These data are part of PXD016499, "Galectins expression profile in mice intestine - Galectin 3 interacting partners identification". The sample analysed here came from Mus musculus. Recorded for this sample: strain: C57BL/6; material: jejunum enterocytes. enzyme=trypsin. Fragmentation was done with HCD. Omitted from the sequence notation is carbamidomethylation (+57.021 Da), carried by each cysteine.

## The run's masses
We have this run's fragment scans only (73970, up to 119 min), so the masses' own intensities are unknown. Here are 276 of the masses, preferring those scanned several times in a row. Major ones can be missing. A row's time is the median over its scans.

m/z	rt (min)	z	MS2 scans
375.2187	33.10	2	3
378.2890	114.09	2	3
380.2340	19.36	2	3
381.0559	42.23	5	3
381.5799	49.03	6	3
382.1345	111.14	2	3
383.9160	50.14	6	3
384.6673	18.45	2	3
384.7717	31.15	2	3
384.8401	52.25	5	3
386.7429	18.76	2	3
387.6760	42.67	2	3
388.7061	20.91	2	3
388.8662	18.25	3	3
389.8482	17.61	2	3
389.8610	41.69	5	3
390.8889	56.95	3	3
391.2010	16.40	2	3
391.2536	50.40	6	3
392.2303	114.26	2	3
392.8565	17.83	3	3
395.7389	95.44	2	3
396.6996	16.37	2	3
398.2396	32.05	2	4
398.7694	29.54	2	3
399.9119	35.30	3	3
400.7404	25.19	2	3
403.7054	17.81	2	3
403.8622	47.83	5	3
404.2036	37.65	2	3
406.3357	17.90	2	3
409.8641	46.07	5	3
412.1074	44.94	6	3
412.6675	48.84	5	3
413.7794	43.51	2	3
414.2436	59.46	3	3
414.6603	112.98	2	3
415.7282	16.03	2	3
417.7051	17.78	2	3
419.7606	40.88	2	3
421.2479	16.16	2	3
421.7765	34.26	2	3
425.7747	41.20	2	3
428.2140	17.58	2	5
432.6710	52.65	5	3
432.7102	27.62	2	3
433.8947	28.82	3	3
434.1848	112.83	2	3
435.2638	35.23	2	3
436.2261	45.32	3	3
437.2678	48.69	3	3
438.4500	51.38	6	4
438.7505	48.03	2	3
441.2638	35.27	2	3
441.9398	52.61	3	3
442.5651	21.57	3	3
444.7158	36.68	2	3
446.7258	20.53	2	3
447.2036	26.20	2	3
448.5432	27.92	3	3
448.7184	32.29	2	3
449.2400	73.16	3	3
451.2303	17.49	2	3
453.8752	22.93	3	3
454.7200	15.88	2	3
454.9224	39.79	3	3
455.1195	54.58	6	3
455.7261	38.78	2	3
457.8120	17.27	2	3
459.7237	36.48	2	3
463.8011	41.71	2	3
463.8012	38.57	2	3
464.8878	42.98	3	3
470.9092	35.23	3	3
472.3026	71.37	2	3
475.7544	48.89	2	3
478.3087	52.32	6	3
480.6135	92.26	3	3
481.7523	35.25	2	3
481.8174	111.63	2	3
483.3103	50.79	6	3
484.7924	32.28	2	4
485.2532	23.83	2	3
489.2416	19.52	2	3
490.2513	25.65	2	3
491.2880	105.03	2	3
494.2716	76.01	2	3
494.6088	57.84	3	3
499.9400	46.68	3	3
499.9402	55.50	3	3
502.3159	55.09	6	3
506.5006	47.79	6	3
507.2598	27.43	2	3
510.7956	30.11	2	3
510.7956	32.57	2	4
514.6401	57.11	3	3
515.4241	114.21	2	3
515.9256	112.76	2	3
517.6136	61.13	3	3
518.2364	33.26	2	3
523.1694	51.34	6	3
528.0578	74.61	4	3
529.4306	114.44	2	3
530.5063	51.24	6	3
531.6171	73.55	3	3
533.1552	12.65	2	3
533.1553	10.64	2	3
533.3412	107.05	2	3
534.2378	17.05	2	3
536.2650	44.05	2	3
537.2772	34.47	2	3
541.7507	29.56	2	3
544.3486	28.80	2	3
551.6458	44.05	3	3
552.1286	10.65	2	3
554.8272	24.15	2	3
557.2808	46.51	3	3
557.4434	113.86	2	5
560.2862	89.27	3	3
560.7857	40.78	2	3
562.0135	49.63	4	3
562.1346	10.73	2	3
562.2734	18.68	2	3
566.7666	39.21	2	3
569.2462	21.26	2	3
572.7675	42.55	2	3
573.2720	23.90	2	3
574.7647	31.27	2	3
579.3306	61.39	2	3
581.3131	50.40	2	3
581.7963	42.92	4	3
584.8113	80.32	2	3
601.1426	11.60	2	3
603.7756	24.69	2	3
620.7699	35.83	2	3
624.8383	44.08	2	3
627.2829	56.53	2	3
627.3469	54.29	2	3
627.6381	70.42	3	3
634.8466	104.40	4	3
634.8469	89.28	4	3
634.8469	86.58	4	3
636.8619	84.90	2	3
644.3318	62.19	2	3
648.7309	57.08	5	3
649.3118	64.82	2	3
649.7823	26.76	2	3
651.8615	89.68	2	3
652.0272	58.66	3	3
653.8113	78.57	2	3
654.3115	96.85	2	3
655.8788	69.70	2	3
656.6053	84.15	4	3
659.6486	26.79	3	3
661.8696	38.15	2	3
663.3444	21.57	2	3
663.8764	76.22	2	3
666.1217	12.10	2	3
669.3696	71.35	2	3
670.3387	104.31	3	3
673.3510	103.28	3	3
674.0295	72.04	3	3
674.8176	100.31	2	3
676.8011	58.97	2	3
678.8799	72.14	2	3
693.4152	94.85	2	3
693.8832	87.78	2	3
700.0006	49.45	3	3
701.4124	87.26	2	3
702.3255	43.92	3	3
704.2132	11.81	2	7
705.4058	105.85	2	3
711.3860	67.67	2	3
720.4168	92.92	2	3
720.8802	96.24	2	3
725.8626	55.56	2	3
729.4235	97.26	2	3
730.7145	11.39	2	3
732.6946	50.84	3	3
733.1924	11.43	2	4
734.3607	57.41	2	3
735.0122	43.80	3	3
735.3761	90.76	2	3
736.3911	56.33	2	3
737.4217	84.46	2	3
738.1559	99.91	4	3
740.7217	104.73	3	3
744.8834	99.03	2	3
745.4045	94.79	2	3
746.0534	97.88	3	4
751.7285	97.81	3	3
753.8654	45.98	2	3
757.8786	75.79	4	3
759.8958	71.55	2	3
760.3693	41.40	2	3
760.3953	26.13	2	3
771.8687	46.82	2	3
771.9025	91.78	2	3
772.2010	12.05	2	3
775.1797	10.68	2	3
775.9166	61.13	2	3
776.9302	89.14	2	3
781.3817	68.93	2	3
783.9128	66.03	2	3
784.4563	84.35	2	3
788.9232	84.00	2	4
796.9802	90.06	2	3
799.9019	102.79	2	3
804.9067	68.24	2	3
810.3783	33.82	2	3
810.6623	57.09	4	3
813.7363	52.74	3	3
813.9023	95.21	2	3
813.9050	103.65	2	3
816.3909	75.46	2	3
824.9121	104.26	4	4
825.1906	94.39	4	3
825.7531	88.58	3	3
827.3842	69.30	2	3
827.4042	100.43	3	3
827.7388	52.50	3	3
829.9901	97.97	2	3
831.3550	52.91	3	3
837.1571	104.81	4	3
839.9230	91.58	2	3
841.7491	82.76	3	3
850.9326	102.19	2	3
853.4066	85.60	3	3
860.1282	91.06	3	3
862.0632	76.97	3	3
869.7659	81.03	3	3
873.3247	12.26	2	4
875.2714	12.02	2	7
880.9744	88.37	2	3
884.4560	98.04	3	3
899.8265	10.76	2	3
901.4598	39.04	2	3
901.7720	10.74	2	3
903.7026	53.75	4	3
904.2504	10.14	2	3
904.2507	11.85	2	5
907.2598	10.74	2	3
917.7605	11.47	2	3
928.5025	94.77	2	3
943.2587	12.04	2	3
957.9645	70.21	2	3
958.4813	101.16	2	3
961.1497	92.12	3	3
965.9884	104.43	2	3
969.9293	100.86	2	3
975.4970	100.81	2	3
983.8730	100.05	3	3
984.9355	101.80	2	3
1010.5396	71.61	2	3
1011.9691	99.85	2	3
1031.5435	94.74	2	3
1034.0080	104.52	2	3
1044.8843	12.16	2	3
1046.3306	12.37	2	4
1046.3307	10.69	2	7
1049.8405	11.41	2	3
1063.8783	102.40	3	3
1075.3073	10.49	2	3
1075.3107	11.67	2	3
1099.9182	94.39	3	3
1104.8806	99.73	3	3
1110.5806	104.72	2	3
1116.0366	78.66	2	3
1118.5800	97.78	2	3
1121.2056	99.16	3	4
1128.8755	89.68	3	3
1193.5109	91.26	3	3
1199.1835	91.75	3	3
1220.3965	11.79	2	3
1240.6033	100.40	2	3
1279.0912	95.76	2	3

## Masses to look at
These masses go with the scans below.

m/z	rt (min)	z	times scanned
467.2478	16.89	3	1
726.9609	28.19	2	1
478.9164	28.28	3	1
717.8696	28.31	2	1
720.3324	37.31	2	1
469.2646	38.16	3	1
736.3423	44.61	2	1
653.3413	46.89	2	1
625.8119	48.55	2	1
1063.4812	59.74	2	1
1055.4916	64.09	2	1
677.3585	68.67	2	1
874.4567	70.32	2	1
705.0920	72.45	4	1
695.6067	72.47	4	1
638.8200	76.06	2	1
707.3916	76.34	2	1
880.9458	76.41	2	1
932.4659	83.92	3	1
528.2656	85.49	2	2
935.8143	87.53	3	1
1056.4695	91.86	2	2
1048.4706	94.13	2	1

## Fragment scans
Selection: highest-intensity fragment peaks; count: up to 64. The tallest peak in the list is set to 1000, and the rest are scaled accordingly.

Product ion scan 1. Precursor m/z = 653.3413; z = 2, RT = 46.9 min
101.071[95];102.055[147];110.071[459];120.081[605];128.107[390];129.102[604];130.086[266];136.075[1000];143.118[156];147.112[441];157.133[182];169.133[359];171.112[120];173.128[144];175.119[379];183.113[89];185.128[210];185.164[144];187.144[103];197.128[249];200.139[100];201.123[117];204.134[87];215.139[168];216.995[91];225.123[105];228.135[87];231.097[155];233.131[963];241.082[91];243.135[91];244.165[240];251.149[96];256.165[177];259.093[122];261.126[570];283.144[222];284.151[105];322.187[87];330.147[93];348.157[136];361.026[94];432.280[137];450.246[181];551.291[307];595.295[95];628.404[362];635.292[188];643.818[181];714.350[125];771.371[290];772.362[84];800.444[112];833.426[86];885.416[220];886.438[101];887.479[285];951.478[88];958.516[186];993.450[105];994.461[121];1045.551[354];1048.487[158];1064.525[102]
Possible peptides: {"M[Oxidation]LSASGDPVSVVK": "high, 99%"}
Assigned peaks: 129.10 = y(1)-H2O; 130.09 = y(1)-NH3; 147.11 = y(1); 197.13 = b(2)-CH4SO; 233.13 = a(2); 261.13 = b(2); 330.15 = b(3)-H2O; 348.16 = b(3); 432.28 = y(4); 628.40 = y(6); 800.44 = y(8); 887.48 = y(9); 958.52 = y(10); 1045.55 = y(11)
Probable second peptide in the scan: EEYNGYTGAFR [z=2] - 175.12 = y(1); 259.09 = b(2); 322.19 = y(2); 450.25 = y(4); 551.29 = y(5); 714.35 = y(6); 771.37 = y(7); 885.42 = y(8); 1048.49 = y(9)

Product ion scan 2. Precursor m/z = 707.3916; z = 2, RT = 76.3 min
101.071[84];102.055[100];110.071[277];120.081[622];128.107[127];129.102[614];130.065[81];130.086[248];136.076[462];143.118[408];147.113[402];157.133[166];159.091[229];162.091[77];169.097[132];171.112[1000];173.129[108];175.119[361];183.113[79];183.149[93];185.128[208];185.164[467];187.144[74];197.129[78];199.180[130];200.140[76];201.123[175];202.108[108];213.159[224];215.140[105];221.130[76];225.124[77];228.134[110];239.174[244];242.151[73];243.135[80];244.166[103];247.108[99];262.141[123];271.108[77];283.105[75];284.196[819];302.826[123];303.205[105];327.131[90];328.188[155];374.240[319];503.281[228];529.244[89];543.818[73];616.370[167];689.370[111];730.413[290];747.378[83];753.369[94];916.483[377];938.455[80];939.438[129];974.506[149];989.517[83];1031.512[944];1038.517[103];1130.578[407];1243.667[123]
Possible peptides: {"VALVDWNLEAGVK": "high, 99%"}
Assigned peaks: 102.06 = Imm-E; 129.10 = y(1)-H2O; 130.09 = y(1)-NH3; 143.12 = a(2); 147.11 = y(1); 157.13 = internal AL-CO; 159.09 = Imm-W; 171.11 = b(2); 185.13 = internal AL; 185.16 = internal LV-CO; 200.14 = internal NL-CO; 213.16 = internal LV; 215.14 = internal LE-CO; 225.12 = internal LE-H2O; 228.13 = internal NL; 243.14 = internal LE; 284.20 = b(3); 303.21 = y(3); 328.19 = internal LVD; 374.24 = y(4); 503.28 = y(5); 616.37 = y(6); 730.41 = y(7); 916.48 = y(8); 1031.51 = y(9); 1130.58 = y(10); 1243.67 = y(11)

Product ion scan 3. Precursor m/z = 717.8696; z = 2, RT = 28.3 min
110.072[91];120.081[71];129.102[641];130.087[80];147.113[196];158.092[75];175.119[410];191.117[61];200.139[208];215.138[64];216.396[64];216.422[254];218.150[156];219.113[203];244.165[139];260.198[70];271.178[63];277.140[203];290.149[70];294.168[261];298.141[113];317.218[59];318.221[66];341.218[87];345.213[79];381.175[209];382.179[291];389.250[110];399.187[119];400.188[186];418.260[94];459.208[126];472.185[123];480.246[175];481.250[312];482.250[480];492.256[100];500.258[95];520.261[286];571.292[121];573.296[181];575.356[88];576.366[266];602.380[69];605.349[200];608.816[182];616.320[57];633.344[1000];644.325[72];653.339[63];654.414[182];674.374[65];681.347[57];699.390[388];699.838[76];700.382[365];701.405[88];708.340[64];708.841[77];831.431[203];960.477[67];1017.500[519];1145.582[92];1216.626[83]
Possible peptides: {"FAAKGEGQLSAAER": "high, 99%"}
Assigned peaks: 120.08 = Imm-F; 158.09 = y(1)-NH3; 175.12 = y(1); 191.12 = a(2); 219.11 = b(2); 271.18 = internal AAK; 290.15 = b(3); 573.30 = y(11)++; 608.82 = y(12)++; 831.43 = y(8); 960.48 = y(9); 1017.50 = y(10); 1145.58 = y(11); 1216.63 = y(12)

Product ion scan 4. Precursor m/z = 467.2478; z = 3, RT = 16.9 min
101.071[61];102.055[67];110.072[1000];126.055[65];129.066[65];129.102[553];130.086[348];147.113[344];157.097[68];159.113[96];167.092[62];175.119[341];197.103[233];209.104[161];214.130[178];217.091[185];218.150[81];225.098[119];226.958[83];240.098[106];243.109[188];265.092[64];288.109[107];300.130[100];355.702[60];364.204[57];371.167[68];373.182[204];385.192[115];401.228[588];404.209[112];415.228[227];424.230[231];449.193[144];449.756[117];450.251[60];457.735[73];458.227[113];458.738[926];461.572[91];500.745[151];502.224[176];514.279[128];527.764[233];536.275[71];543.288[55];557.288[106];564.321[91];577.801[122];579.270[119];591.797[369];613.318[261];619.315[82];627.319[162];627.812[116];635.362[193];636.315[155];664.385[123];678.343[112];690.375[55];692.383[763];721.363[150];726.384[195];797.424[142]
Possible peptides: {"RTDEPVRAEQAK": "high, 99%"}
Assigned peaks: 101.07 = Imm-Q; 102.06 = Imm-E; 129.10 = y(1)-H2O; 130.09 = y(1)-NH3; 147.11 = y(1); 218.15 = y(2); 373.18 = b(3); 401.23 = y(7)++; 449.76 = y(8)++; 458.23 = y(4)-NH3; 461.57 = precursor-NH3+++; 502.22 = b(4); 514.28 = y(9)++; 527.76 = b(9)++; 591.80 = b(10)++; 613.32 = y(11)-H2O++; 627.32 = b(11)++

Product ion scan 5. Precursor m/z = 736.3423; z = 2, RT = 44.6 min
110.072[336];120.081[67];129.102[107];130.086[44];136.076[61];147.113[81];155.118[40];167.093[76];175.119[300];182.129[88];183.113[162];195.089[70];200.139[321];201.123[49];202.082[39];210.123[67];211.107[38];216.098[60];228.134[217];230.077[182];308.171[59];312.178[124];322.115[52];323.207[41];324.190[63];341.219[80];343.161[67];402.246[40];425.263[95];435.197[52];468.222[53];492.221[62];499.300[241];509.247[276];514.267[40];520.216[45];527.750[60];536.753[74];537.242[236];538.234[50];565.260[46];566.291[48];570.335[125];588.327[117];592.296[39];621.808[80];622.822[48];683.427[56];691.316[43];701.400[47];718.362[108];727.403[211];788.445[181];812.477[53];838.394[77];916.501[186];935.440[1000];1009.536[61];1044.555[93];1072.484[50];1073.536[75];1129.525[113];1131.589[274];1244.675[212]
Possible peptides: {"NDLGHPFCENLR": "high, 99%"}
Assigned peaks: 110.07 = Imm-H; 120.08 = Imm-F; 175.12 = y(1); 202.08 = a(2); 230.08 = b(2); 308.17 = internal LGH; 343.16 = b(3); 402.25 = y(3); 468.22 = y(7)++; 509.25 = a(5); 514.27 = y(4)-NH3; 520.22 = b(5)-NH3; 527.75 = y(8)-H2O++; 536.75 = y(8)++; 537.24 = b(5); 565.26 = y(9)++; 621.81 = y(10)++; 691.32 = y(5); 838.39 = y(6); 935.44 = y(7); 1129.53 = y(9)
Probable second peptide in the scan: QVLSQQSLYLHR [z=2] - 228.13 = b(2); 312.18 = y(2); 341.22 = b(3); 425.26 = y(3); 588.33 = y(4); 788.45 = y(6); 916.50 = y(7); 1044.56 = y(8); 1131.59 = y(9); 1244.68 = y(10)

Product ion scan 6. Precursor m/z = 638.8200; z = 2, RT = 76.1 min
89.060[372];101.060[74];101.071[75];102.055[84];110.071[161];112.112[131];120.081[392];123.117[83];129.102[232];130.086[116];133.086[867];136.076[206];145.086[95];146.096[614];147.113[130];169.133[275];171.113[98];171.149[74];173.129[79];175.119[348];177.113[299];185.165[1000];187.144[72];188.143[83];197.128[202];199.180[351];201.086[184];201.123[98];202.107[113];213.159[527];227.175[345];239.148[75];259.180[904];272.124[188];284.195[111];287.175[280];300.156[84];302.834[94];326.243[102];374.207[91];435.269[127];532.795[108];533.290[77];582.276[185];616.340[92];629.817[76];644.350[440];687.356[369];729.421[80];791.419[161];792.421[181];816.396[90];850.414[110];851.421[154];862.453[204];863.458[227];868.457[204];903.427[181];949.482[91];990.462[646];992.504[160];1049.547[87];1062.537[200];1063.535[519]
Possible peptides: {"[Delta:H(2)C(2)]-IFSSEHDIFR": "very low, 35%"}
Assigned peaks: 102.06 = Imm-E; 110.07 = Imm-H; 112.11 = a(1); 120.08 = Imm-F; 175.12 = y(1); 259.18 = a(2); 287.18 = b(2); 374.21 = b(3); 435.27 = y(3); 629.82 = precursor-H2O++; 687.36 = y(5); 816.40 = y(6); 903.43 = y(7); 990.46 = y(8)

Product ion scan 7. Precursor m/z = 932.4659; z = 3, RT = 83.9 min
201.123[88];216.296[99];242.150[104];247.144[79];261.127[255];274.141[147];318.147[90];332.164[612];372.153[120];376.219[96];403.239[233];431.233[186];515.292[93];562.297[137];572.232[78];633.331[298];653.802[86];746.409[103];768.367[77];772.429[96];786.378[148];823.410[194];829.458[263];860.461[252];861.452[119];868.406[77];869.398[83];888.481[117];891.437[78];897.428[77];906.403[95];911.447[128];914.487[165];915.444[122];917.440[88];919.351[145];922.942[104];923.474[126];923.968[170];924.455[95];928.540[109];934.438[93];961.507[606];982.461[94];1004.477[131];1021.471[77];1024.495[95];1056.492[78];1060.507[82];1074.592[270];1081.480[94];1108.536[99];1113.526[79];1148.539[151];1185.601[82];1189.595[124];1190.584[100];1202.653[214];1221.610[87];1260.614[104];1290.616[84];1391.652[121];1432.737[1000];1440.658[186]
Possible peptides: {"FAAEH[Oxidation]TIFASNTSSLQITNIANATTR": "very low, 35%"}
Assigned peaks: 274.14 = internal ATT; 431.23 = y(4)-NH3; 562.30 = y(5); 633.33 = y(6); 653.80 = b(12)++; 746.41 = y(7); 768.37 = b(7)-H2O; 786.38 = b(7); 860.46 = y(8); 915.44 = b(8)-H2O; 923.47 = y(18)-NH3++; 923.97 = y(18)-NH3++ isotope; 961.51 = y(9); 1004.48 = b(9); 1074.59 = y(10); 1108.54 = b(21)-H2O++; 1185.60 = y(11)-NH3; 1202.65 = y(11); 1260.61 = b(24)++

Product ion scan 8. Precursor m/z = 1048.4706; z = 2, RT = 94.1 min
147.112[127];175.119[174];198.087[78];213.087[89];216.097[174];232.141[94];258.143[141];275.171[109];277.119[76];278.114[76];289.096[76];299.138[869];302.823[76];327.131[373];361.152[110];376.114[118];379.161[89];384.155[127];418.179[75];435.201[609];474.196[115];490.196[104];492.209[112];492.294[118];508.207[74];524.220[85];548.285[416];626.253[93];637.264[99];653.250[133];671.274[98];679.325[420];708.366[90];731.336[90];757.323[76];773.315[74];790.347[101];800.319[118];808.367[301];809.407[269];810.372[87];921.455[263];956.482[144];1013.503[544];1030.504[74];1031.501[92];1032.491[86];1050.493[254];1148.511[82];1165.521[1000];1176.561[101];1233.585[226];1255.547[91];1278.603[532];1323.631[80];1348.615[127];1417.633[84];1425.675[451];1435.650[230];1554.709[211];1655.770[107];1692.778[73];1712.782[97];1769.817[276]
Possible peptides: {"YYGGTEFIDELEMLCQK": "high, 99%"}
Assigned peaks: 147.11 = y(1); 198.09 = internal GGT-H2O; 216.10 = internal GGT; 258.14 = y(2)-NH3; 275.17 = y(2); 277.12 = internal EF; 278.11 = internal YGG; 289.10 = internal CQ; 299.14 = a(2); 327.13 = b(2); 379.16 = internal YGGT; 384.16 = b(3); 418.18 = y(3)-NH3; 435.20 = y(3); 548.29 = y(4); 653.25 = b(6)-H2O; 679.33 = y(5); 800.32 = b(7)-H2O; 808.37 = y(6); 921.46 = y(7); 1032.49 = y(8)-H2O; 1050.49 = y(8); 1165.52 = y(9); 1278.60 = y(10); 1425.68 = y(11); 1554.71 = y(12); 1655.77 = y(13); 1712.78 = y(14); 1769.82 = y(15)

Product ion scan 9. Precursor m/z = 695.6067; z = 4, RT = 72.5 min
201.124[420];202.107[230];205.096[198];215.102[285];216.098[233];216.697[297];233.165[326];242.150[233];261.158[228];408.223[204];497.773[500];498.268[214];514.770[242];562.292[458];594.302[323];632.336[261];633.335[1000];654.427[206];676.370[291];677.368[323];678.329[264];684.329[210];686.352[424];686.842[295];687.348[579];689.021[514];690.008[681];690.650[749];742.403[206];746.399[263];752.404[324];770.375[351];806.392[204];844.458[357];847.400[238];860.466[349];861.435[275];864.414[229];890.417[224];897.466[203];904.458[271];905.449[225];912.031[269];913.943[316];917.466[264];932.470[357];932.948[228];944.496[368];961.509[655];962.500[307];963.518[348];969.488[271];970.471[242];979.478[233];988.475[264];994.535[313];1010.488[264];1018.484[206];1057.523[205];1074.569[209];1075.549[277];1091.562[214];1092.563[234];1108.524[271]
Possible peptides: {"FAAEHTIFASNTSSLQITNIANATTR": "fairly high, 90%"}
Assigned peaks: 562.29 = y(5); 633.34 = y(6); 770.38 = b(7); 860.47 = y(8); 917.47 = b(8); 944.50 = y(9)-NH3; 961.51 = y(9); 970.47 = b(9)-H2O; 988.48 = b(9); 1057.52 = b(10)-H2O; 1074.57 = y(10)

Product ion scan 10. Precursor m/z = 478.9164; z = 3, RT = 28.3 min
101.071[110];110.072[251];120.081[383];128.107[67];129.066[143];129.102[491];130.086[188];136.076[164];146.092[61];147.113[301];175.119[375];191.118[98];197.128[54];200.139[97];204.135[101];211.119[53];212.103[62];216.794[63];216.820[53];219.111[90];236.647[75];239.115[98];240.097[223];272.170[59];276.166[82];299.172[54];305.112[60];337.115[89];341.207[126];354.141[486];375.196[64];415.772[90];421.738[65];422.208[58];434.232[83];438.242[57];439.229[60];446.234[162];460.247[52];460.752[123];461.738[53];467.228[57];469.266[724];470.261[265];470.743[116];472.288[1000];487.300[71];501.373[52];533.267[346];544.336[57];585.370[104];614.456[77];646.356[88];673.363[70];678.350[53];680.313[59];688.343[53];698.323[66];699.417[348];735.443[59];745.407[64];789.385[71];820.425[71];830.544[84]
Possible peptides: {"FAAKGEGQLSAAER": "fairly high, 90%"}
Assigned peaks: 101.07 = Imm-Q; 120.08 = Imm-F; 175.12 = y(1); 191.12 = a(2); 219.11 = b(2); 375.20 = y(3); 446.23 = y(4); 533.27 = y(5); 646.36 = y(6); 789.39 = b(8)

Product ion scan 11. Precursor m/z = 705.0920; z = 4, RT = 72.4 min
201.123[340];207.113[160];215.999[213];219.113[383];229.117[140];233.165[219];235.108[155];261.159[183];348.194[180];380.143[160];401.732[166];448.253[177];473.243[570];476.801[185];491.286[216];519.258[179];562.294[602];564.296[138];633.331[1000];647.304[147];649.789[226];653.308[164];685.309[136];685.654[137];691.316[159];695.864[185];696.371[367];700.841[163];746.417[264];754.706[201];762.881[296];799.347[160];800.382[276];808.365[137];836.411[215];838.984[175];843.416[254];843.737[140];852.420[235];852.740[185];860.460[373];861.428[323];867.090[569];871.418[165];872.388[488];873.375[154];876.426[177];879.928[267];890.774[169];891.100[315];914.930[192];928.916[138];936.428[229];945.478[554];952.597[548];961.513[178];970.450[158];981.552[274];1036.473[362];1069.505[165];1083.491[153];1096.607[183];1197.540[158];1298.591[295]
Possible peptides: {"FAAEHTIFASNTSSLQITNIANATTR and a calcium ion in place of two protons (+37.947 Da), position not fixed by the fragments": "low, 40%"}
Assigned peaks: 219.11 = b(2); 448.25 = y(4); 562.29 = y(5); 633.33 = y(6); 700.84 = precursor-NH3++++; 746.42 = y(7); 799.35 = b(15)-H2O++; 808.37 = b(15)++; 843.42 = y(23)+++; 860.46 = y(8); 867.09 = y(24)+++; 872.39 = b(16)++; 890.77 = y(25)+++; 928.92 = b(17)++; 961.51 = y(9); 970.45 = b(18)-H2O++; 1036.47 = b(19)++

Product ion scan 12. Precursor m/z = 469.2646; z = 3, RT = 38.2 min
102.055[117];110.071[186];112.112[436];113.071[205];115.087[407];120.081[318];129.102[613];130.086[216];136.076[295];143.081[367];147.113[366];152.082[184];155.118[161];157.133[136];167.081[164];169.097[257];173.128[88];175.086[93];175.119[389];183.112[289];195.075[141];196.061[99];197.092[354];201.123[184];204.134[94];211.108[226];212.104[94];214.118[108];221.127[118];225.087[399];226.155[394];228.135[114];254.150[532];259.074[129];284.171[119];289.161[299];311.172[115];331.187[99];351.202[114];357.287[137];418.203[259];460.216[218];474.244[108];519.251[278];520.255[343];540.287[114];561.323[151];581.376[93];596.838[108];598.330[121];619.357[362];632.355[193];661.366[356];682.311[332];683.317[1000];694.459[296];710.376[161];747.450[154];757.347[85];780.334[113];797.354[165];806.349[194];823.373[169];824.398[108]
Possible peptides: {"AAAASTSVKPIFSR": "fairly high, 90%"}
Assigned peaks: 115.09 = a(2); 120.08 = Imm-F; 143.08 = b(2); 175.12 = y(1); 214.12 = b(3); 561.32 = y(10)++; 596.84 = y(11)++; 619.36 = y(5); 632.36 = y(12)++; 747.45 = y(6)

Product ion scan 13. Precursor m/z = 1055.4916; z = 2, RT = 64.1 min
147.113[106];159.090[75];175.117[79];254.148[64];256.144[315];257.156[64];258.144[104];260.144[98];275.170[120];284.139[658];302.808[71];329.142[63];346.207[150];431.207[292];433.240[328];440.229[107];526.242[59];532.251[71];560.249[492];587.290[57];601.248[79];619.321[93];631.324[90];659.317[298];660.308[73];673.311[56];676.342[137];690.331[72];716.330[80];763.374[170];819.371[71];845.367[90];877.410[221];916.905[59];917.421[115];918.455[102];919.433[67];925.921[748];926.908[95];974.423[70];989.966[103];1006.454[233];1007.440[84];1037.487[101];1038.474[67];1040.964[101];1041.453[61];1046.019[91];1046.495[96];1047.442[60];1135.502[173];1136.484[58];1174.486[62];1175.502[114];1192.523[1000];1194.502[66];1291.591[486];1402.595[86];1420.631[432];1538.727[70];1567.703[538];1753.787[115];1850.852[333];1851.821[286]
Possible peptides: {"MKPWFEVGEENSGWSAQK": "high, 99%"}
Assigned peaks: 147.11 = y(1); 159.09 = Imm-W; 256.14 = internal PW-CO; 258.14 = y(2)-NH3; 260.14 = b(2); 275.17 = y(2); 284.14 = internal PW; 346.21 = y(3); 431.21 = internal PWF; 433.24 = y(4); 526.24 = b(4)-NH3; 560.25 = internal PWFE; 619.32 = y(5); 659.32 = y(6)-NH3; 673.31 = b(5)-NH3; 676.34 = y(6); 763.37 = y(7); 877.41 = y(8); 918.46 = b(7); 925.92 = y(16)++; 989.97 = y(17)++; 1006.45 = y(9); 1135.50 = y(10); 1175.50 = y(11)-NH3; 1192.52 = y(11); 1291.59 = y(12); 1420.63 = y(13); 1567.70 = y(14); 1753.79 = y(15); 1850.85 = y(16)

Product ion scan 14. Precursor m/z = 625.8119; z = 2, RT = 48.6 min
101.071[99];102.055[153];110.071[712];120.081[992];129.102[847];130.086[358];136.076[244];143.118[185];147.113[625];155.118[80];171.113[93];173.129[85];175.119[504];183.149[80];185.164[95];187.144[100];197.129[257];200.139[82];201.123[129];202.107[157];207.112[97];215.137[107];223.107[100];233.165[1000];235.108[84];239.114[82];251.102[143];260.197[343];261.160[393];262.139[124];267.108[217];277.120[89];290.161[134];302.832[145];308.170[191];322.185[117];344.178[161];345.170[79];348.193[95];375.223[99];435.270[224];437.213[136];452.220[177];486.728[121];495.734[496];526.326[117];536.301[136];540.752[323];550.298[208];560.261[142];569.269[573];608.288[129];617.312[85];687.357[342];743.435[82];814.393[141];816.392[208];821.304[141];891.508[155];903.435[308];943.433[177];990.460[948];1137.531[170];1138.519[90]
Possible peptides: {"IFSSEHDIFR": "high, 99%"}
Assigned peaks: 102.06 = Imm-E; 110.07 = Imm-H; 120.08 = Imm-F; 175.12 = y(1); 207.11 = internal FS-CO; 233.17 = a(2); 235.11 = internal FS; 239.11 = internal EH-CO; 261.16 = b(2); 267.11 = internal EH; 322.19 = y(2); 344.18 = y(5)++; 348.19 = b(3); 435.27 = y(3); 452.22 = y(7)++; 486.73 = y(8)-H2O++; 495.73 = y(8)++; 550.30 = y(4); 560.26 = y(9)-H2O++; 569.27 = y(9)++; 687.36 = y(5); 816.39 = y(6); 903.44 = y(7); 990.46 = y(8); 1137.53 = y(9)

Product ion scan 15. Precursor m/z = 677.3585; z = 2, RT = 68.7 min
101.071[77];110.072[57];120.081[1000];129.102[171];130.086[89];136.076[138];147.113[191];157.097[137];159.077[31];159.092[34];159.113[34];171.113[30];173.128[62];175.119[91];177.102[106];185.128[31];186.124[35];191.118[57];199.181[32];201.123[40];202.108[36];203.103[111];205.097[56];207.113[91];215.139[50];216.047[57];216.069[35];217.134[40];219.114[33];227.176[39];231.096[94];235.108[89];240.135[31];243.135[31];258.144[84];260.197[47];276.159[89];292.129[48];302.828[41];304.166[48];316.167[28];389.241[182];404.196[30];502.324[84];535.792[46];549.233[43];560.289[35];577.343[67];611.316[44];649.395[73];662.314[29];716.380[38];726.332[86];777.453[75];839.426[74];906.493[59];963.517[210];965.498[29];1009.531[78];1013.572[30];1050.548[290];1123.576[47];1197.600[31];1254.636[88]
Possible peptides: {"VGFSGEQFILEK": "high, 99%"}
Assigned peaks: 101.07 = Imm-Q; 120.08 = Imm-F; 129.10 = a(2); 130.09 = y(1)-NH3; 147.11 = y(1); 157.10 = b(2); 177.10 = internal GF-CO; 199.18 = internal IL-CO; 205.10 = internal GF; 207.11 = internal FS-CO; 215.14 = internal LE-CO; 227.18 = internal IL; 235.11 = internal FS; 243.14 = internal LE; 258.14 = y(2)-H2O; 276.16 = y(2); 292.13 = internal GFS; 304.17 = b(3); 389.24 = y(3); 502.32 = y(4); 649.40 = y(5); 777.45 = y(6); 906.49 = y(7); 963.52 = y(8); 1050.55 = y(9); 1254.64 = y(11)

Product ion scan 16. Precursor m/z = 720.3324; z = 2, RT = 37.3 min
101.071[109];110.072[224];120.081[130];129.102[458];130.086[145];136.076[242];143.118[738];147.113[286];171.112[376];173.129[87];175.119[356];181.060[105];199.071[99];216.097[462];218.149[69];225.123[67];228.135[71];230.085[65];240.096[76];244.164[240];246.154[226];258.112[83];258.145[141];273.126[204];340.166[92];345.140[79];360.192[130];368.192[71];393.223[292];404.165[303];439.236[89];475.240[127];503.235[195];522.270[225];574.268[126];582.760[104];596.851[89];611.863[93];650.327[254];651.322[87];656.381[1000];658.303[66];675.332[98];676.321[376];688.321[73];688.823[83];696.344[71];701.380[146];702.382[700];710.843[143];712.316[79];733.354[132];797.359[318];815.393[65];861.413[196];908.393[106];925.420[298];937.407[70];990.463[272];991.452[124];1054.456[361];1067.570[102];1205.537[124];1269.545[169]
Possible peptides: {"GISQEQM[Oxidation]QEFRA": "high, 99%"}
Assigned peaks: 101.07 = Imm-Q; 120.08 = Imm-F; 143.12 = a(2); 171.11 = b(2); 246.15 = y(2); 258.15 = b(3); 345.14 = internal SQE; 368.19 = b(4)-H2O; 393.22 = y(3); 522.27 = y(4); 582.76 = y(9)-H2O++; 650.33 = y(5); 797.36 = y(6); 908.39 = y(7)-NH3; 925.42 = y(7); 990.46 = y(8)-CH4SO; 1054.46 = y(8); 1269.55 = y(10)

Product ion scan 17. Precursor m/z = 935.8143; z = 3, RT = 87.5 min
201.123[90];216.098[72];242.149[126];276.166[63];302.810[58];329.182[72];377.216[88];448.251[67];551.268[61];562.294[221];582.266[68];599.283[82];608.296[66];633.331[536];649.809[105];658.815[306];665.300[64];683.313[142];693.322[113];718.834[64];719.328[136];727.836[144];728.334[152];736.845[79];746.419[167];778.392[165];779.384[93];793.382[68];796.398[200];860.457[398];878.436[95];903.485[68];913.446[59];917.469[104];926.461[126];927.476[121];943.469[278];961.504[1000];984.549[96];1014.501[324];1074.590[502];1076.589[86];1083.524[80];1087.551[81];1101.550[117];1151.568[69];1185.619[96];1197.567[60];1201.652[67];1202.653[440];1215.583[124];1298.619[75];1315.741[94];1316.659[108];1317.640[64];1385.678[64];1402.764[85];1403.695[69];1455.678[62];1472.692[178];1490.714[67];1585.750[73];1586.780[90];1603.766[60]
Compared with scan 9, this peptide measures about 26.02 Da heavier. Shared peaks include that scan's y(5), y(6), y(8), y(9) and y(10). Moved by the same mass: that scan's b(7) to 796.40, b(8) to 943.47, b(9) to 1014.50.
Possible peptides: {"[Delta:H(2)C(2)]-FAAEHTIFASNTSSLQITNIANATTR": "medium, 75%"}
Assigned peaks: 201.12 = internal SL; 216.10 = internal NT; 242.15 = internal LQ; 276.17 = y(2); 329.18 = internal SLQ; 377.22 = y(3); 448.25 = y(4); 551.27 = b(10)++; 562.29 = y(5); 582.27 = b(5); 599.28 = b(11)-H2O++; 608.30 = b(11)++; 633.33 = y(6); 649.81 = b(12)-H2O++; 658.82 = b(12)++; 665.30 = b(6)-H2O; 683.31 = b(6); 693.32 = b(13)-H2O++; 736.85 = b(14)-H2O++; 746.42 = y(7); 778.39 = b(7)-H2O; 793.38 = b(15)-H2O++; 796.40 = b(7); 860.46 = y(8); 943.47 = b(8); 961.50 = y(9); 1014.50 = b(9); 1074.59 = y(10); 1083.52 = b(10)-H2O; 1101.55 = b(10); 1185.62 = y(11)-NH3; 1197.57 = b(11)-H2O; 1202.65 = y(11); 1215.58 = b(11); 1298.62 = b(12)-H2O; 1315.74 = y(12); 1316.66 = y(25)++; 1402.76 = y(13); 1472.69 = b(14)-H2O; 1490.71 = b(14); 1585.75 = b(15)-H2O; 1603.77 = b(15)

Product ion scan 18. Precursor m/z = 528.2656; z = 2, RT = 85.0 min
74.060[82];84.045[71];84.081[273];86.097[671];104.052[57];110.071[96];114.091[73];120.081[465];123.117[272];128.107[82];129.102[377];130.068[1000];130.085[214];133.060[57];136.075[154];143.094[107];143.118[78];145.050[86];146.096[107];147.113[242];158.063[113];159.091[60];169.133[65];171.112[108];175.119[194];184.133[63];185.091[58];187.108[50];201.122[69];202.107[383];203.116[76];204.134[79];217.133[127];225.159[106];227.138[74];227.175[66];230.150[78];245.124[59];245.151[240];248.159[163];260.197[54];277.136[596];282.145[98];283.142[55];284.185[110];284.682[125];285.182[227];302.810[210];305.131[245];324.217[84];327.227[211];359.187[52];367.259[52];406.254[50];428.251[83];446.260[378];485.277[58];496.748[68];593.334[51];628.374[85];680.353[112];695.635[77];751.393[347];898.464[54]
Possible peptides: {"[Delta:H(2)C(2)]-MFASFPTTK": "fairly high, 85%"}
Assigned peaks: 74.06 = Imm-T; 84.08 = Imm-K-NH3; 104.05 = Imm-M; 120.08 = Imm-F; 129.10 = y(1)-H2O; 130.07 = a(1); 130.09 = y(1)-NH3; 147.11 = y(1); 158.06 = b(1); 230.15 = y(2)-H2O; 248.16 = y(2); 277.14 = a(2); 305.13 = b(2); 428.25 = y(4)-H2O; 446.26 = y(4); 593.33 = y(5); 680.35 = y(6); 751.39 = y(7); 898.46 = y(8)

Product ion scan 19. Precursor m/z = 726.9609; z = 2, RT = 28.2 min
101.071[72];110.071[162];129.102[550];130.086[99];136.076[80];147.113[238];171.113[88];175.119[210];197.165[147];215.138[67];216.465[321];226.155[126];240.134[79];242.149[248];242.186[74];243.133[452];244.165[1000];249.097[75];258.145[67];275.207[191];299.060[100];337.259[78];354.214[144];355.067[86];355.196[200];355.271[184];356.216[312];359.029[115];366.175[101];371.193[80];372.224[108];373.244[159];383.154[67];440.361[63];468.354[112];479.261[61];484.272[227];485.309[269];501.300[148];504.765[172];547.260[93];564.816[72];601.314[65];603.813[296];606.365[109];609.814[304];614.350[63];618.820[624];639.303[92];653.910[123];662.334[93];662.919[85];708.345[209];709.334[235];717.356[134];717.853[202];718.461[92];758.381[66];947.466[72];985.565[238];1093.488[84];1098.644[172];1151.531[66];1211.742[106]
Possible peptides: {"KLILGGLEKPEKK": "high, 99%"}
Assigned peaks: 129.10 = y(1)-H2O; 130.09 = y(1)-NH3; 147.11 = y(1); 242.19 = b(2); 275.21 = y(2); 337.26 = b(3)-H2O; 355.20 = internal EKP; 355.27 = b(3); 440.36 = a(4); 468.35 = b(4); 484.27 = y(4)-NH3; 501.30 = y(4); 606.37 = y(11)++; 653.91 = b(12)++; 662.92 = y(12)++; 985.57 = y(9); 1098.64 = y(10); 1211.74 = y(11)

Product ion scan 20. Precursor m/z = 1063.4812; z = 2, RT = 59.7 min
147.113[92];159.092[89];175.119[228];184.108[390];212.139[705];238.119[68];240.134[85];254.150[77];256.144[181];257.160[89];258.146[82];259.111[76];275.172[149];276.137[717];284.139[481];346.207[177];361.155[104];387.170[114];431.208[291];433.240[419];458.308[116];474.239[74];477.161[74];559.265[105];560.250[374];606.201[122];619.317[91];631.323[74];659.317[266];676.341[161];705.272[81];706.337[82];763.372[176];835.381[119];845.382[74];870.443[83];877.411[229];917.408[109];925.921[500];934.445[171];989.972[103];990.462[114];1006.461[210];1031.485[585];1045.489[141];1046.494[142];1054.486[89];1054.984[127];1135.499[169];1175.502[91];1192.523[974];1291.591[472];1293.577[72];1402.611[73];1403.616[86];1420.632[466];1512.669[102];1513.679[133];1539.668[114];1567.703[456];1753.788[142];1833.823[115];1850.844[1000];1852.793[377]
Relative to scan 13, this peptide measures about 15.98 Da heavier. Recurring here: scan 13's y(11), y(12), y(13), y(14), y(15), y(16), y(16)++ and y(17)++. Moved by the same mass: that scan's b(7) to 934.45.
Possible peptides: {"M[Oxidation]KPWFEVGEENSGWSAQK": "high, 99%"}
Assigned peaks: 147.11 = y(1); 159.09 = Imm-W; 212.14 = b(2)-CH4SO; 256.14 = internal PW-CO; 257.16 = y(2)-H2O; 258.15 = y(2)-NH3; 259.11 = b(2)-NH3; 275.17 = y(2); 276.14 = b(2); 284.14 = internal PW; 346.21 = y(3); 431.21 = internal PWF; 433.24 = y(4); 559.27 = b(4); 560.25 = internal PWFE; 619.32 = y(5); 659.32 = y(6)-NH3; 676.34 = y(6); 706.34 = b(5); 763.37 = y(7); 835.38 = b(6); 877.41 = y(8); 925.92 = y(16)++; 934.45 = b(7); 989.97 = y(17)++; 1006.46 = y(9); 1031.49 = precursor-CH4SO++; 1054.49 = precursor-H2O++; 1054.98 = precursor-NH3++; 1135.50 = y(10); 1175.50 = y(11)-NH3; 1192.52 = y(11); 1291.59 = y(12); 1402.61 = y(13)-H2O; 1403.62 = y(13)-NH3; 1420.63 = y(13); 1567.70 = y(14); 1753.79 = y(15); 1850.84 = y(16)

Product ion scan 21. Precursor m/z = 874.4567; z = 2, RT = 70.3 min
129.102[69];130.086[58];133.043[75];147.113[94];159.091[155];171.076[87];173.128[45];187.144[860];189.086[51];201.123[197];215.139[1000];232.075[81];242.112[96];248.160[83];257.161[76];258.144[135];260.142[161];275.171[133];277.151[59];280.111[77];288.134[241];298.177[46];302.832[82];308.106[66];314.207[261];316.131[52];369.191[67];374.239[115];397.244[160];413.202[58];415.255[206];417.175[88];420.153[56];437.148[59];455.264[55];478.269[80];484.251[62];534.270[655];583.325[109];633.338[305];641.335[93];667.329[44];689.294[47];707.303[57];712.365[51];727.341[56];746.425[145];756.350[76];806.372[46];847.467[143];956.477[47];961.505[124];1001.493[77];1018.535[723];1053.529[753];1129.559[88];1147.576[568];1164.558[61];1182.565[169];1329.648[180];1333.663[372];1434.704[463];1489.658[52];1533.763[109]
Possible peptides: {"TLVTWEGNTLVCVQK": "high, 99%"}
Assigned peaks: 129.10 = y(1)-H2O; 130.09 = y(1)-NH3; 133.04 = Imm-C(cam); 147.11 = y(1); 159.09 = Imm-W; 173.13 = internal VT-CO; 187.14 = a(2); 201.12 = internal VT; 215.14 = b(2); 257.16 = y(2)-H2O; 258.14 = y(2)-NH3; 275.17 = y(2); 288.13 = internal TW; 314.21 = b(3); 316.13 = internal WE; 374.24 = y(3); 397.24 = b(4)-H2O; 415.26 = b(4); 417.18 = internal TWE; 534.27 = y(4); 583.33 = b(5)-H2O; 633.34 = y(5); 667.33 = y(11)++; 712.37 = b(6)-H2O; 746.43 = y(6); 847.47 = y(7); 961.51 = y(8); 1018.54 = y(9); 1129.56 = y(10)-H2O; 1147.58 = y(10); 1333.66 = y(11); 1434.70 = y(12); 1533.76 = y(13)
Probable second peptide in the scan: TSACFEPSLDYMVTK [z=2] - 189.09 = b(2); 248.16 = y(2); 420.15 = b(4); 478.27 = y(4); 641.34 = y(5); 956.48 = y(8); 1053.53 = y(9); 1182.57 = y(10)

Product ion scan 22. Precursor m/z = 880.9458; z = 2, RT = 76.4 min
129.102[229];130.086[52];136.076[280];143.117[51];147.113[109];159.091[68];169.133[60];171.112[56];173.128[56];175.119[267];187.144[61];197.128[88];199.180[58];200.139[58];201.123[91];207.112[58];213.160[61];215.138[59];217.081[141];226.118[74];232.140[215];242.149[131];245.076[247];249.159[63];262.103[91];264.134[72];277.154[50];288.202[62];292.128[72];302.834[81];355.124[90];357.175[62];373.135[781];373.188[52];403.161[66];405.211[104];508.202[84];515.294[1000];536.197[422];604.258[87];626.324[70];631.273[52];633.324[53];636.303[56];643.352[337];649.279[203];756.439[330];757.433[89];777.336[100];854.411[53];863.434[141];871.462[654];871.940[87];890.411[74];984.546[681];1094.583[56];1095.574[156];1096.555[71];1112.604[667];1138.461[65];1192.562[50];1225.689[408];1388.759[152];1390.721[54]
Possible peptides: {"DEQYLQLDIQPSVGR": "high, 99%"}
Assigned peaks: 136.08 = Imm-Y; 175.12 = y(1); 217.08 = a(2); 226.12 = internal QP; 232.14 = y(2); 242.15 = internal LQ; 245.08 = b(2); 249.16 = internal YL-CO; 264.13 = internal QY-CO; 277.15 = internal YL; 292.13 = internal QY; 355.12 = b(3)-H2O; 357.18 = internal QLD; 373.14 = b(3); 405.21 = internal QYL; 508.20 = a(4); 515.29 = y(5); 536.20 = b(4); 626.32 = y(6)-NH3; 631.27 = b(5)-H2O; 643.35 = y(6); 649.28 = b(5); 756.44 = y(7); 777.34 = b(6); 871.46 = y(8); 871.94 = precursor-H2O++; 984.55 = y(9); 1094.58 = y(10)-H2O; 1095.57 = y(10)-NH3; 1112.60 = y(10); 1225.69 = y(11); 1388.76 = y(12)

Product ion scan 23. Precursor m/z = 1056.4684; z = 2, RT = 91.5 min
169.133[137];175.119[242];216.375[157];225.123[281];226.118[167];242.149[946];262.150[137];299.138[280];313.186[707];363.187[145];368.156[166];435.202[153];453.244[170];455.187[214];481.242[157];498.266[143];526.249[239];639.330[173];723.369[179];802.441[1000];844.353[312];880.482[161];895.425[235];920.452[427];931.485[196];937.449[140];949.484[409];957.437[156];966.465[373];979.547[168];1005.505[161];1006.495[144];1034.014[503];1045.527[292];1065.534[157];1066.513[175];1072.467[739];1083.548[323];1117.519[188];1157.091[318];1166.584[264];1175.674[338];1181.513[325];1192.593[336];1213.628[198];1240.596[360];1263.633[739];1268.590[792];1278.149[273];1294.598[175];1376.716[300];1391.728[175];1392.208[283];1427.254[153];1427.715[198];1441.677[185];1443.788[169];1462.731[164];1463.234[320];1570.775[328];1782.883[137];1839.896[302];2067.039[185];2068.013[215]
Compared with scan 8, the neutral mass is about 16.00 Da heavier. Recurring here: that scan's y(3). Shifted by that mass: that scan's y(7) to 937.45, y(9) to 1181.51, y(10) to 1294.60, y(11) to 1441.68.
Possible peptides: {"YYGGTEFIDELEM[Oxidation]LCQK": "fairly high, 90%"}
Assigned peaks: 299.14 = a(2); 435.20 = y(3); 937.45 = y(7); 1117.52 = y(9)-CH4SO; 1181.51 = y(9); 1294.60 = y(10); 1441.68 = y(11)
Probable second peptide in the scan: IQAAGGIELFVGGIGPDGHIAFNEPGSSLVSR [z=3] - 175.12 = y(1); 242.15 = b(2); 262.15 = y(2); 313.19 = b(3); 498.27 = b(6); 802.44 = y(8); 931.49 = y(9); 1045.53 = y(10); 1192.59 = y(11); 1263.63 = y(12); 1376.72 = y(13); 1782.88 = y(17); 1839.90 = y(18)

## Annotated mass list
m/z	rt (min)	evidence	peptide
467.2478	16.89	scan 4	RTDEPVRAEQAK
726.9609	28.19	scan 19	KLILGGLEKPEKK
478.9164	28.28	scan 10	FAAKGEGQLSAAER
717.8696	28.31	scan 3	FAAKGEGQLSAAER
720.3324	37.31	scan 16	GISQEQM[Oxidation]QEFRA
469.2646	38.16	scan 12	AAAASTSVKPIFSR
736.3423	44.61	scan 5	NDLGHPFCENLR
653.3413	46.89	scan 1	M[Oxidation]LSASGDPVSVVK
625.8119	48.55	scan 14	IFSSEHDIFR
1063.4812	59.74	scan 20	M[Oxidation]KPWFEVGEENSGWSAQK
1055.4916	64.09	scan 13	MKPWFEVGEENSGWSAQK
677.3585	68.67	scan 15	VGFSGEQFILEK
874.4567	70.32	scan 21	TLVTWEGNTLVCVQK
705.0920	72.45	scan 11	FAAEHTIFASNTSSLQITNIANATTR + a calcium ion in place of two protons (+37.947 Da) (site open) (only a guess)
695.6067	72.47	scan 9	FAAEHTIFASNTSSLQITNIANATTR
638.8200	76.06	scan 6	[Delta:H(2)C(2)]-IFSSEHDIFR (only a guess)
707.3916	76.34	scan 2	VALVDWNLEAGVK
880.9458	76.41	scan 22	DEQYLQLDIQPSVGR
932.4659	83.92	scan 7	FAAEH[Oxidation]TIFASNTSSLQITNIANATTR (only a guess)
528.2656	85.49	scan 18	[Delta:H(2)C(2)]-MFASFPTTK
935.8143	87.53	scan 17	[Delta:H(2)C(2)]-FAAEHTIFASNTSSLQITNIANATTR (uncertain)
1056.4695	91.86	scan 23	YYGGTEFIDELEM[Oxidation]LCQK
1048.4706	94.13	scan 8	YYGGTEFIDELEMLCQK